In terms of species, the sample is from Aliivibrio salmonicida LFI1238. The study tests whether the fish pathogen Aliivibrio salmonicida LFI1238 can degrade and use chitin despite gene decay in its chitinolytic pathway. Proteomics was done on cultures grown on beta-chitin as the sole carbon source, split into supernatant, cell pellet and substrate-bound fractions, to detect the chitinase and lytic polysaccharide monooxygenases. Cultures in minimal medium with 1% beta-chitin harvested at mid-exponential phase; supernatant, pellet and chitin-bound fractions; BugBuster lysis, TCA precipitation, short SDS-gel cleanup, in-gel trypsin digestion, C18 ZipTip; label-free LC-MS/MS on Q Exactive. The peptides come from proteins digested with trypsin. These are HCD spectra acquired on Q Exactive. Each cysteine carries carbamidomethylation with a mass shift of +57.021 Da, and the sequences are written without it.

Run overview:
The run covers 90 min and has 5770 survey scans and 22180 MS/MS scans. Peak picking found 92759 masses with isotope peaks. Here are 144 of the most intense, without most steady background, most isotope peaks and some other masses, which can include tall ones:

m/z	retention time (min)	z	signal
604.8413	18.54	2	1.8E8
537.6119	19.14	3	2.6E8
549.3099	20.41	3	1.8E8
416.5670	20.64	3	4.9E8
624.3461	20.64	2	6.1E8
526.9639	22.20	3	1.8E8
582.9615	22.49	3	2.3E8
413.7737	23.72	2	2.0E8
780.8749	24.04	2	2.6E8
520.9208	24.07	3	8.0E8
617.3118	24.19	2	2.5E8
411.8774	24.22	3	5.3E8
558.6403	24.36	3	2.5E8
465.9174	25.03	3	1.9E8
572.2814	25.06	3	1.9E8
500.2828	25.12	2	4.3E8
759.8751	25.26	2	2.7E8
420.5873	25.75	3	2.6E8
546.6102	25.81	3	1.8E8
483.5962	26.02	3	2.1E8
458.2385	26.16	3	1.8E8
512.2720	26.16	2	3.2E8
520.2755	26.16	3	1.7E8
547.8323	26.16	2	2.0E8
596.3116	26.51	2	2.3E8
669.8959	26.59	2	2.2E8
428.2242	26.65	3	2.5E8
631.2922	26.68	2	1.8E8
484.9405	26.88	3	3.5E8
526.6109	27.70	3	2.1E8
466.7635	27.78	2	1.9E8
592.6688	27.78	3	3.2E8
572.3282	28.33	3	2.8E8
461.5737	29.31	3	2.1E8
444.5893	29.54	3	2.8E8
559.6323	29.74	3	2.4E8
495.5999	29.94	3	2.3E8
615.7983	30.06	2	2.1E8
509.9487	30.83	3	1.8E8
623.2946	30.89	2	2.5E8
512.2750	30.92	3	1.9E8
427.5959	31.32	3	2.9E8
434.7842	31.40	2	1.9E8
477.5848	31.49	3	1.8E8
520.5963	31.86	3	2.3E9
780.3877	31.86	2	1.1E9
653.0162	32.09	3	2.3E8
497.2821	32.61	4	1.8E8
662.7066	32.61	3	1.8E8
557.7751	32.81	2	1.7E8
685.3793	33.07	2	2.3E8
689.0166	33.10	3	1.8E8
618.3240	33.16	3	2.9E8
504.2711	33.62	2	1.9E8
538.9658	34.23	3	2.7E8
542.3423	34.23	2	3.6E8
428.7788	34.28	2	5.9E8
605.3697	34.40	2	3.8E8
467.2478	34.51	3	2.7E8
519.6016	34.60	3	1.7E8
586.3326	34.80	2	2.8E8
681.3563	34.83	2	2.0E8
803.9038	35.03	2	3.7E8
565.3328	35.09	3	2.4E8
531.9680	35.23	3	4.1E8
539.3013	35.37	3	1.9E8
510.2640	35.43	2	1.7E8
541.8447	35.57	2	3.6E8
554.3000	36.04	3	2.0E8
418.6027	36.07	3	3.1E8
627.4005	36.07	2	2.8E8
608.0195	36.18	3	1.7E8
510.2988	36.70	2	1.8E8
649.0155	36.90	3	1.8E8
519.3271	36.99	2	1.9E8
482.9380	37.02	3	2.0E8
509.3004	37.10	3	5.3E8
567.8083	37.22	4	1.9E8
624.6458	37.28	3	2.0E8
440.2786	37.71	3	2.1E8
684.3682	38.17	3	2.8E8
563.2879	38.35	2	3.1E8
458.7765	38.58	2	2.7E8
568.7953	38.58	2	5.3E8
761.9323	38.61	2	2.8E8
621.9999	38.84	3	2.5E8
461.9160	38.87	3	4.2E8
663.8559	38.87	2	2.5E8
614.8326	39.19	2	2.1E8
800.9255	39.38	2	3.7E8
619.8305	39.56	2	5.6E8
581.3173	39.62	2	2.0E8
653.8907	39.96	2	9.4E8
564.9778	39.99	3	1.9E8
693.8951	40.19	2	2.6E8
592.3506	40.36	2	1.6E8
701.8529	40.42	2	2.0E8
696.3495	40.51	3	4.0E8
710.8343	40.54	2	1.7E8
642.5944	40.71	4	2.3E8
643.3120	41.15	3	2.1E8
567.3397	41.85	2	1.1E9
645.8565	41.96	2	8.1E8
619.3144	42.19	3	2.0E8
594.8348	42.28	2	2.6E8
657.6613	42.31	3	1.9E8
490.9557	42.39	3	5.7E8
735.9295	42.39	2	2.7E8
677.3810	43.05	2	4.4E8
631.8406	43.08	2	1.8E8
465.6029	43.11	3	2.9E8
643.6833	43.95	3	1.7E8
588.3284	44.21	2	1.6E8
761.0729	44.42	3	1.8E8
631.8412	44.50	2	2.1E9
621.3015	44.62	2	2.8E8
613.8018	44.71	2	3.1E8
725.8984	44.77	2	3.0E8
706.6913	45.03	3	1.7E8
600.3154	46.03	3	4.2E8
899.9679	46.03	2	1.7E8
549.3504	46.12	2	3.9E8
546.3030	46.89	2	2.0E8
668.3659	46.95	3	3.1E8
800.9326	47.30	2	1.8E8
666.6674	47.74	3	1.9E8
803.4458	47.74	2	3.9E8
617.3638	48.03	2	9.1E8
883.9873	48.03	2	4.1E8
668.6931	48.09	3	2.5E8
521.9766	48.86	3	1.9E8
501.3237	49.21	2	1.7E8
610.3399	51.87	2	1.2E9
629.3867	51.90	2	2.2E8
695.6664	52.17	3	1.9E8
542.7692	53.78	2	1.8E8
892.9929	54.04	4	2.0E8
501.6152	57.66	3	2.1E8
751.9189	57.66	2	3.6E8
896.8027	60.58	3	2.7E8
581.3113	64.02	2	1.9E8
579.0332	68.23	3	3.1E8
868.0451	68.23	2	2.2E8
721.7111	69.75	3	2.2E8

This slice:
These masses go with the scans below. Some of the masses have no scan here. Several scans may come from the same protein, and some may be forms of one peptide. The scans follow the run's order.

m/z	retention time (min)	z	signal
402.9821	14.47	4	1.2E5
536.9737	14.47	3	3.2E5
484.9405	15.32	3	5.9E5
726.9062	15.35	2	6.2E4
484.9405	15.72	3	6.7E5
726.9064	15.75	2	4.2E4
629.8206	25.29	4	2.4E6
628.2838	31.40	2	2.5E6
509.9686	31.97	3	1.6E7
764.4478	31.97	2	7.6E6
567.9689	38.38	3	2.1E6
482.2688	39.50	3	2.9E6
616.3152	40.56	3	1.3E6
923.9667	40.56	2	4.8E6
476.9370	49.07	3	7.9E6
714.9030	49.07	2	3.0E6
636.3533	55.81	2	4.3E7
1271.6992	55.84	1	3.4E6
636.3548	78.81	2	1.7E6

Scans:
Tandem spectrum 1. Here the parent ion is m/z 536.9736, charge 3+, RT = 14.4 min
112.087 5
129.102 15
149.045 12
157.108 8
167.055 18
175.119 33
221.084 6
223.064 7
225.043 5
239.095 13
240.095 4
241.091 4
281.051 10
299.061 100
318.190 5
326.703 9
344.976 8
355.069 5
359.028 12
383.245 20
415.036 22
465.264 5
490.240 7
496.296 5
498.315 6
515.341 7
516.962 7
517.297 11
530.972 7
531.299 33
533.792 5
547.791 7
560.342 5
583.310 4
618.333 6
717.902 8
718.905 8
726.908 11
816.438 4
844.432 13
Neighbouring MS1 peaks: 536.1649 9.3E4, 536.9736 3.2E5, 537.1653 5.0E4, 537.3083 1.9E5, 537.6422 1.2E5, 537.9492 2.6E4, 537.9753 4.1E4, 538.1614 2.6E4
Peak annotations: y(1) 175.119, prec-NH3³⁺ 531.299, y(6)²⁺ 383.245, b(7) 844.432, y(12)²⁺ 726.908, y(5)²⁺ 326.703, y(1)-H2O 157.108, b(12)²⁺ 717.902, b(4) 490.240, b(9)²⁺ 547.791, prec-H2O³⁺ 530.972, y(4) 515.341, y(4)-NH3 498.315, b(5) 618.333, imm. R-NH3 112.087, y(5)-NH3²⁺ 318.190, y(8)²⁺ 496.296, y(9)²⁺ 560.342, b(10)²⁺ 583.310, a(7) 816.438
Candidates, best first:
1. RGFEKPEIHAIRR | 99%
From: Acyl-[acyl-carrier-protein]--UDP-N-acetylglucosamine O-acyltransferase (lpxA, B6EJW8)

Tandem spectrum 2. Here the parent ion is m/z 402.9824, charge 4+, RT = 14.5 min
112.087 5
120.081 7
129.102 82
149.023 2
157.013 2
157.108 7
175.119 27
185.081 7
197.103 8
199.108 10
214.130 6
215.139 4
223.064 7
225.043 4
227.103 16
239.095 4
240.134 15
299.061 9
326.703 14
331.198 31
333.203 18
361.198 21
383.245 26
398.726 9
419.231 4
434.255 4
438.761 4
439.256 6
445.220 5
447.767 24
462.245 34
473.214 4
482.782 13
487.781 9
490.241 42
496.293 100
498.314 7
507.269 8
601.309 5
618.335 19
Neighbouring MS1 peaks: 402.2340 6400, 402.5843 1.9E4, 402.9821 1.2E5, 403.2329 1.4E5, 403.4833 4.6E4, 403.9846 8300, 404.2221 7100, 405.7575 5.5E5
The same neutral mass as scan 1, at another charge and at about the same time. Recurring here: that scan's b(4), b(5), y(1), y(5)²⁺, y(6)²⁺ and y(8)²⁺.
Peak annotations: y(8)²⁺ 496.293, b(4) 490.241, a(4) 462.245, y(8)³⁺ 331.198, y(1) 175.119, y(6)²⁺ 383.245, y(7)²⁺ 447.767, b(3) 361.198, b(5) 618.335, a(3) 333.203, internal PE 227.103, y(5)²⁺ 326.703, internal PE-CO 199.108, y(8)-NH3²⁺ 487.781, prec-NH3⁴⁺ 398.726, b(2)-NH3 197.103, imm. F 120.081, y(4)-NH3 498.314, y(1)-H2O 157.108, y(7)-NH3²⁺ 439.256, b(2) 214.130, imm. R-NH3 112.087, b(5)-NH3 601.309, b(4)-NH3 473.214, y(7)-H2O²⁺ 438.761
Candidates, best first:
1. RGFEKPEIHAIRR | 99%
From: Acyl-[acyl-carrier-protein]--UDP-N-acetylglucosamine O-acyltransferase (lpxA, B6EJW8)

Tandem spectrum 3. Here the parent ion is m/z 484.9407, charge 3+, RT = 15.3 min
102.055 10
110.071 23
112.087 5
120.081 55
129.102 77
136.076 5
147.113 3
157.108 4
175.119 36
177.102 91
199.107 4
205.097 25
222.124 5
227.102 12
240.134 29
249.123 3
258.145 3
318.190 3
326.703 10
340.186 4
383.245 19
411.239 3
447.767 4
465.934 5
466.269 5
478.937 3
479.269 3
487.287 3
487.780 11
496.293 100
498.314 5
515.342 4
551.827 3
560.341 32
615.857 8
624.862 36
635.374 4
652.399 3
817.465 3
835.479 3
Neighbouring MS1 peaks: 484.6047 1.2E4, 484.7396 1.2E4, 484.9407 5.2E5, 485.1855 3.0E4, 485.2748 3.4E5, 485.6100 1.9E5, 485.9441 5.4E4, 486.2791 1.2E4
Against scan 1, the neutral mass is about 156.10 Da lighter. The peaks in common include that scan's y(1), y(4), y(5)²⁺, y(6)²⁺, y(8)²⁺ and y(9)²⁺.
Peak annotations: y(8)²⁺ 496.293, a(2) 177.102, imm. F 120.081, y(1) 175.119, y(10)²⁺ 624.862, y(9)²⁺ 560.341, internal EK-H2O 240.134, b(2) 205.097, imm. H 110.071, y(6)²⁺ 383.245, internal PE 227.102, y(8)-NH3²⁺ 487.780, imm. E 102.055, y(5)²⁺ 326.703, y(10)-H2O²⁺ 615.857, y(11)³⁺ 13C 466.269, imm. R-NH3 112.087, y(11)³⁺ 465.934, y(4)-NH3 498.314, y(4) 515.342, y(5)-NH3 635.374, internal PE-CO 199.107, y(1)-H2O 157.108, y(7)²⁺ 447.767, internal PEI 340.186, prec-NH3³⁺ 479.269, y(5) 652.399, y(5)-NH3²⁺ 318.190, y(9)-NH3²⁺ 551.827, internal EK 258.145, prec-H2O³⁺ 478.937, y(8)-H2O²⁺ 487.287
Candidates, best first:
1. GFEKPEIHAIRR | 99%
From: Acyl-[acyl-carrier-protein]--UDP-N-acetylglucosamine O-acyltransferase (lpxA, B6EJW8)

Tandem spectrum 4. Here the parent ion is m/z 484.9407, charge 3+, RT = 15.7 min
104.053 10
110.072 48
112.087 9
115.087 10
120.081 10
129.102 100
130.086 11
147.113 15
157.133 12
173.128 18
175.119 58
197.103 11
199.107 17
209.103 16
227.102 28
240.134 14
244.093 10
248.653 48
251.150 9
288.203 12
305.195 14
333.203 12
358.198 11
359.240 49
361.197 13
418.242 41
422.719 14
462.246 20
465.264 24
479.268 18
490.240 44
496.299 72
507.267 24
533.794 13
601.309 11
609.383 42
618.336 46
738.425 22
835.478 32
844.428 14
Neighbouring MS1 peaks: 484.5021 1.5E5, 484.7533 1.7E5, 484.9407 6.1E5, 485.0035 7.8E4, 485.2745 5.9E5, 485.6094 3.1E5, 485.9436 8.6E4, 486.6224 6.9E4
Compared with scan 1, the neutral mass is about 156.10 Da lighter. The peaks in common include that scan's b(4), b(5), b(7) and y(1). Moved by the same mass, divided by the ion's charge: that scan's y(4) to 359.240 (y(3) here), y(5)²⁺ to 248.653 (y(4)²⁺ here), y(6)²⁺ to 305.195 (y(5)²⁺ here), y(8)²⁺ to 418.242 (y(7)²⁺ here).
Peak annotations: y(4) 496.299, y(1) 175.119, y(3) 359.240, imm. H 110.072, y(4)²⁺ 248.653, b(5) 618.336, b(4) 490.240, y(5) 609.383, y(7)²⁺ 418.242, y(7) 835.478, internal PE 227.102, y(6) 738.425, a(4) 462.246, internal PE-CO 199.107, internal HA 209.103, b(7)²⁺ 422.719, y(5)²⁺ 305.195, b(7) 844.428, b(3) 361.197, y(2) 288.203, a(3) 333.203, b(6)²⁺ 358.198, b(2)-NH3 197.103, b(5)-NH3 601.309, imm. F 120.081, imm. R-NH3 112.087, internal IH 251.150
Candidates, best first:
1. RGFEKPEIHAIR | 99%
From: Acyl-[acyl-carrier-protein]--UDP-N-acetylglucosamine O-acyltransferase (lpxA, B6EJW8)

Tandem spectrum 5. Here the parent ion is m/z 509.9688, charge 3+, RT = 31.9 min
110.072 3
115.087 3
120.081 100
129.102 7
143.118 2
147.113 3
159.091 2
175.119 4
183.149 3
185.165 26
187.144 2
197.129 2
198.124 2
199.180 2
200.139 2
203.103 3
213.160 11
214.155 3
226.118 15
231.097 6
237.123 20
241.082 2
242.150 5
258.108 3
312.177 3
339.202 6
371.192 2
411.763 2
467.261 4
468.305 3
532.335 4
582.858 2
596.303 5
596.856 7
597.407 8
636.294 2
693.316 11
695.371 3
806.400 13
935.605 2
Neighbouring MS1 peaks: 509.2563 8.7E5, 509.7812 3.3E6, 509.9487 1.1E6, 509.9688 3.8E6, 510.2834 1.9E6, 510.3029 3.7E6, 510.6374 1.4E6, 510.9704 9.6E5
Peak annotations: imm. F 120.081, internal IV-CO 185.165, y(2) 237.123, internal PQ 226.118, internal IV 213.160, b(5) 597.407, b(10)²⁺ 596.856, b(2)²⁺ 129.102, internal PQL 339.202, internal QI 242.150, internal PQLQE 596.303, b(9)²⁺ 532.335, internal PQLQ 467.261, internal QE 258.108, internal PQLQEV 695.371, internal QI-CO 214.155, b(8)²⁺ 468.305, internal PQ-CO 198.124, internal VP 197.129, b(7)²⁺ 411.763, b(8) 935.605, internal LQE 371.192
Candidates, best first:
1. KKQIVPQLQEVFA | 99%
From: inorganic diphosphatase (ppaC, B6ES08)

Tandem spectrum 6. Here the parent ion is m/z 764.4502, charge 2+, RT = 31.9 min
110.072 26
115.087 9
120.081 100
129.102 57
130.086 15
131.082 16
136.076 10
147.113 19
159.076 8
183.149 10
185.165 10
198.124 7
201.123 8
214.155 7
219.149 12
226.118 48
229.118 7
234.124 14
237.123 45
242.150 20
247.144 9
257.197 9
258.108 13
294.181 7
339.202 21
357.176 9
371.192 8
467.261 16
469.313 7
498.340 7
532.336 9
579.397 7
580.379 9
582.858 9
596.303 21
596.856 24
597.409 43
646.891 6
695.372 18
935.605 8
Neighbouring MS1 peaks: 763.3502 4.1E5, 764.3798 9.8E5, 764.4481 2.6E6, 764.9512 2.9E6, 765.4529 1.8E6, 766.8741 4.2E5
Same neutral mass as scan 5, at another charge and at about the same time. Recurring here: that scan's b(5), b(8), b(9)²⁺, b(10)²⁺ and y(2).
Peak annotations: imm. F 120.081, y(2) 237.123, b(5) 597.409, b(10)²⁺ 596.856, internal PQLQE 596.303, internal PQL 339.202, internal PQLQEV 695.372, internal PQLQ 467.261, b(5)-NH3 580.379, b(2) 257.197, b(9)²⁺ 532.336, internal QEV 357.176, internal LQE 371.192, b(8) 935.605, b(5)-H2O 579.397, b(4) 498.340, internal KQIV 469.313
Candidates, best first:
1. KKQIVPQLQEVFA | 99%
From: inorganic diphosphatase (ppaC, B6ES08)

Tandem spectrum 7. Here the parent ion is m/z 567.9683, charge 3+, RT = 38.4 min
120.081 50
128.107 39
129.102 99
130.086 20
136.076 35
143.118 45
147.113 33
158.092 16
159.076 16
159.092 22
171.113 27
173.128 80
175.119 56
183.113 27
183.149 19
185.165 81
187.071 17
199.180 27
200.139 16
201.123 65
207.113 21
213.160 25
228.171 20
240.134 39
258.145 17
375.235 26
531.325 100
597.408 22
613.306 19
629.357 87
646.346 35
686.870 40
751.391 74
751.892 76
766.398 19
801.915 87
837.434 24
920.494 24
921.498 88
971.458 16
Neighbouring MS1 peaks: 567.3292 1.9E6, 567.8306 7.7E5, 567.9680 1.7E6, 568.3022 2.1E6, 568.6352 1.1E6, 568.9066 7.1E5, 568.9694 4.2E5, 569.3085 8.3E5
Peak annotations: y(5) 531.325, y(11)²⁺ 629.357, y(14)²⁺ 801.915, internal VL-CO 185.165, a(2) 173.128, y(13)²⁺ 13C 751.892, y(13)²⁺ 751.391, b(2) 201.123, y(1) 175.119, y(12)²⁺ 686.870, y(6) 646.346, b(2)-H2O 183.113, y(3) 375.235, internal VL 213.160, imm. W 159.092, y(1)-NH3 158.092
Candidates, best first:
1. VTEN(deam)GRVWLDGVLSR | 99%
From: inorganic diphosphatase (ppaC, B6ES08)

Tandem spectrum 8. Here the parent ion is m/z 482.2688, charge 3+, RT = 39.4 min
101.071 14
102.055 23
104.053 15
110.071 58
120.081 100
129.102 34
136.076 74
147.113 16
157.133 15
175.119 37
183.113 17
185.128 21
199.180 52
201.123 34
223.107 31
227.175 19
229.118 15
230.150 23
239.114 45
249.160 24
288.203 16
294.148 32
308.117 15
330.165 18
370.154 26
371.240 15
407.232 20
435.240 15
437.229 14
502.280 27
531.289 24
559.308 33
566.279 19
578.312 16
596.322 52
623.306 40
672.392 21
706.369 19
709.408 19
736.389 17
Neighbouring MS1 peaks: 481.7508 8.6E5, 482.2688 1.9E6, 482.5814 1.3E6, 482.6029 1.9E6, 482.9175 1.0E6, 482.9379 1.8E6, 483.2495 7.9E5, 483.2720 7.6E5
Peak annotations: imm. H 110.071, b(5) 596.322, b(2) 239.114, y(5) 623.306, y(1)-H2O 129.102, y(5)-CH4SO 559.308, y(2) 294.148, b(3) 370.154, y(2)-CH4SO 230.150, y(6)-CH4SO 672.392, y(3) 407.232, b(6) 709.408, internal LTD 330.165, y(6) 736.389, b(5)-H2O 578.312, y(1) 147.113, imm. M 104.053
Candidates, best first:
1. HTMILLLTDIM(ox)K | 99%
From: inorganic diphosphatase (ppaC, B6ES08)

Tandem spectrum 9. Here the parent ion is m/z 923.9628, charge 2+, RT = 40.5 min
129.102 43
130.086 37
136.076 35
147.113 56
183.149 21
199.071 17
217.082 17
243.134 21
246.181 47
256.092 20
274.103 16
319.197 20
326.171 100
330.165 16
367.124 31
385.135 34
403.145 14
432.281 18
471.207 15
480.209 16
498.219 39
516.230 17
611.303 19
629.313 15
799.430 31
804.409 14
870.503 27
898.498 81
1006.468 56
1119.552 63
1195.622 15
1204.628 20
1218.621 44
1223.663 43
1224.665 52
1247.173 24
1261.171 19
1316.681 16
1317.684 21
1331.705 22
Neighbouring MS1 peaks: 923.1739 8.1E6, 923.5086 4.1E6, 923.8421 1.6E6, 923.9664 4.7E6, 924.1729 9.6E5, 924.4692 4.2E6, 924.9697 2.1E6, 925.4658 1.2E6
Peak annotations: y(10) 1119.552, y(9) 1006.468, y(1) 147.113, y(11) 1218.621, y(1)-H2O 129.102, b(5)-H2O 498.219, y(1)-NH3 130.086, b(4)-H2O 385.135, y(12) 1331.705, internal EL 243.134, b(3)-H2O 256.092, y(3) 319.197, b(6)-H2O 611.303, y(4) 432.281, b(5) 516.230, internal SE-H2O 199.071, internal SE 217.082, internal SEL 330.165, b(3) 274.103, b(6) 629.313, b(4) 403.145, y(7) 804.409
Candidates, best first:
1. EGSELLVISDNEELTAK | 90%
From: inorganic diphosphatase (ppaC, B6ES08)

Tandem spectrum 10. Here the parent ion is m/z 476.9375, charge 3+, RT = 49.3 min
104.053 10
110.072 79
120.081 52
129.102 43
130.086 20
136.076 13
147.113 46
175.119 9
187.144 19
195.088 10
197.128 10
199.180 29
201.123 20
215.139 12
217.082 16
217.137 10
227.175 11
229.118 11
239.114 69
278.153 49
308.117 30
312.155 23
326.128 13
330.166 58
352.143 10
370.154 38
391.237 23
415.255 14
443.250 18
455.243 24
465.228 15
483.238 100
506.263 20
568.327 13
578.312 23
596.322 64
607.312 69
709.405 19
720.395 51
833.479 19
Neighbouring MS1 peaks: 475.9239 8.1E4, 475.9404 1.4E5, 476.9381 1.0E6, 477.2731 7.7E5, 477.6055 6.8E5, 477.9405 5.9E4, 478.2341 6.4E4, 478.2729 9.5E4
Compared with scan 8, the neutral mass is about 15.99 Da lighter. Shared peaks include scan 8's b(2), b(3), b(5), b(6) and y(1). Shifted by that mass: that scan's y(2) to 278.153, y(3) to 391.237, y(5) to 607.312, y(6) to 720.395.
Peak annotations: b(4) 483.238, imm. H 110.072, b(2) 239.114, y(5) 607.312, b(5) 596.322, internal LTD 330.166, y(6) 720.395, y(2) 278.153, y(1) 147.113, y(1)-H2O 129.102, b(3) 370.154, internal IL-CO 199.180, a(4) 455.243, internal LTD-H2O 312.155, y(3) 391.237, b(5)-H2O 578.312, y(4) 506.263, y(1)-NH3 130.086, internal DI-CO 201.123, internal LT-CO 187.144, b(6) 709.405, y(7) 833.479, internal LLTD 443.250, internal TD 217.082, b(4)-H2O 465.228, a(5) 568.327, internal LT 215.139, internal IL 227.175, internal DI 229.118, b(3)-H2O 352.143, imm. M 104.053, internal LT-H2O 197.128
Candidates, best first:
1. HTMILLLTDIMK | 99%
From: inorganic diphosphatase (ppaC, B6ES08)

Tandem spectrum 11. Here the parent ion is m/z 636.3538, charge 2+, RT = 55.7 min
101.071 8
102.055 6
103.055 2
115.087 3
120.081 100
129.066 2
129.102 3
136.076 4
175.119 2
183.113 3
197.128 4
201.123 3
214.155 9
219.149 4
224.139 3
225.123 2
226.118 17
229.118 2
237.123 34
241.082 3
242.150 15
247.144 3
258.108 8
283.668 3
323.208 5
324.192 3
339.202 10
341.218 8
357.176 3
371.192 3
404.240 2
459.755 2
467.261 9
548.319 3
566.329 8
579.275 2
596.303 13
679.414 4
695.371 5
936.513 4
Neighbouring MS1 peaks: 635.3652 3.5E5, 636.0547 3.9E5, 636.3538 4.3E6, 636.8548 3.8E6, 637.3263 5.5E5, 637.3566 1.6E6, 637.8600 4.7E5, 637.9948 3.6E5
Against scan 5, the neutral mass is about 256.19 Da lighter. Recurring here: that scan's y(2). Shifted by that mass: scan 5's b(5) to 341.218 (b(3) here), b(8) to 679.414 (b(6) here).
Peak annotations: imm. F 120.081, y(2) 237.123, internal PQ 226.118, b(2) 242.150, internal PQLQE 596.303, internal PQL 339.202, internal PQLQ 467.261, a(2) 214.155, b(3) 341.218, b(5) 566.329, internal QE 258.108, a(1) 101.071, imm. E 102.055, b(3)-H2O 323.208, internal PQLQEV 695.371, b(8) 936.513, internal VF-CO 219.149, b(6) 679.414, internal VP 197.128, b(2)-H2O 224.139, internal LQE 371.192, internal QEV 357.176, b(5)-H2O 548.319, internal VF 247.144, b(3)-NH3 324.192, internal EV-CO 201.123, internal EV 229.118, b(2)-NH3 225.123
Candidates, best first:
1. QIVPQLQEVFA | 99%
From: inorganic diphosphatase (ppaC, B6ES08)

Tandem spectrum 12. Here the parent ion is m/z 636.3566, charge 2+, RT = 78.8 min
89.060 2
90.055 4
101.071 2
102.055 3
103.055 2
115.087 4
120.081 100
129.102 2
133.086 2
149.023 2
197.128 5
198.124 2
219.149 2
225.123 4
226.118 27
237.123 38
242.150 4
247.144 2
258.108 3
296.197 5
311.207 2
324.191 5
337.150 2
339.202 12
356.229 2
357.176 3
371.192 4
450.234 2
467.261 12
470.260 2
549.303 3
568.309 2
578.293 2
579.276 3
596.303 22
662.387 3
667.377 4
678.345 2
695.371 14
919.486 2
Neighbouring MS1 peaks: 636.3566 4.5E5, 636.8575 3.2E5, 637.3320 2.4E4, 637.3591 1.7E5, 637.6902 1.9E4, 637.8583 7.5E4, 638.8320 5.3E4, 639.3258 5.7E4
Peak annotations: imm. F 120.081, y(2) 237.123, internal PQ 226.118, internal PQLQE 596.303, internal PQLQEV 695.371, internal PQLQ 467.261, internal PQL 339.202, internal VP 197.128, b(3)-NH3 324.191, b(2) 242.150, internal LQE 371.192, y(1) 90.055, b(2)-NH3 225.123, internal QEV 357.176, internal QE 258.108, imm. E 102.055, b(6)-NH3 662.387, b(5)-NH3 549.303, internal LQEV 470.260, b(8)-NH3 919.486, a(1) 101.071, internal PQ-CO 198.124, internal VF-CO 219.149, internal VF 247.144
Candidates, best first:
1. QIVPQLQEVFA | 90%
From: inorganic diphosphatase (ppaC, B6ES08)

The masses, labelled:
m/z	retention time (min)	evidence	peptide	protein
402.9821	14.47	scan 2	RGFEKPEIHAIRR	lpxA
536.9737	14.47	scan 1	RGFEKPEIHAIRR	lpxA
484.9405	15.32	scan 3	GFEKPEIHAIRR	lpxA
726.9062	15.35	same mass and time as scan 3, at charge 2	GFEKPEIHAIRR	lpxA
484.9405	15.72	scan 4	RGFEKPEIHAIR	lpxA
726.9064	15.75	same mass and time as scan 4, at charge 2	RGFEKPEIHAIR	lpxA
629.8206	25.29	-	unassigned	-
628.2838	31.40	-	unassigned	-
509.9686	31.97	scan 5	KKQIVPQLQEVFA	ppaC
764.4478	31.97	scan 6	KKQIVPQLQEVFA	ppaC
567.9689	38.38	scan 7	VTEN(deam)GRVWLDGVLSR	ppaC
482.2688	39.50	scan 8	HTMILLLTDIM(ox)K	ppaC
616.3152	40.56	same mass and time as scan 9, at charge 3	EGSELLVISDNEELTAK	ppaC
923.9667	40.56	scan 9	EGSELLVISDNEELTAK	ppaC
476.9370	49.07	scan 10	HTMILLLTDIMK	ppaC
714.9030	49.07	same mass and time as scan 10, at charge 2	HTMILLLTDIMK	ppaC
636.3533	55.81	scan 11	QIVPQLQEVFA	ppaC
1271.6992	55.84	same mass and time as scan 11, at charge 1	QIVPQLQEVFA	ppaC
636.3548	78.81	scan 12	QIVPQLQEVFA	ppaC

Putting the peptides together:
- Scans 1, 2, 3 and 4: 3 peptides of Acyl-[acyl-carrier-protein]--UDP-N-acetylglucosamine O-acyltransferase (lpxA, B6EJW8). These scans cover residues 205-217 of its 262 residues.
- Scans 5, 6, 7, 8, 9, 10, 11 and 12: 5 peptides of inorganic diphosphatase (ppaC, B6ES08). These scans cover residues 246-274 and 279-306 of its 306 residues.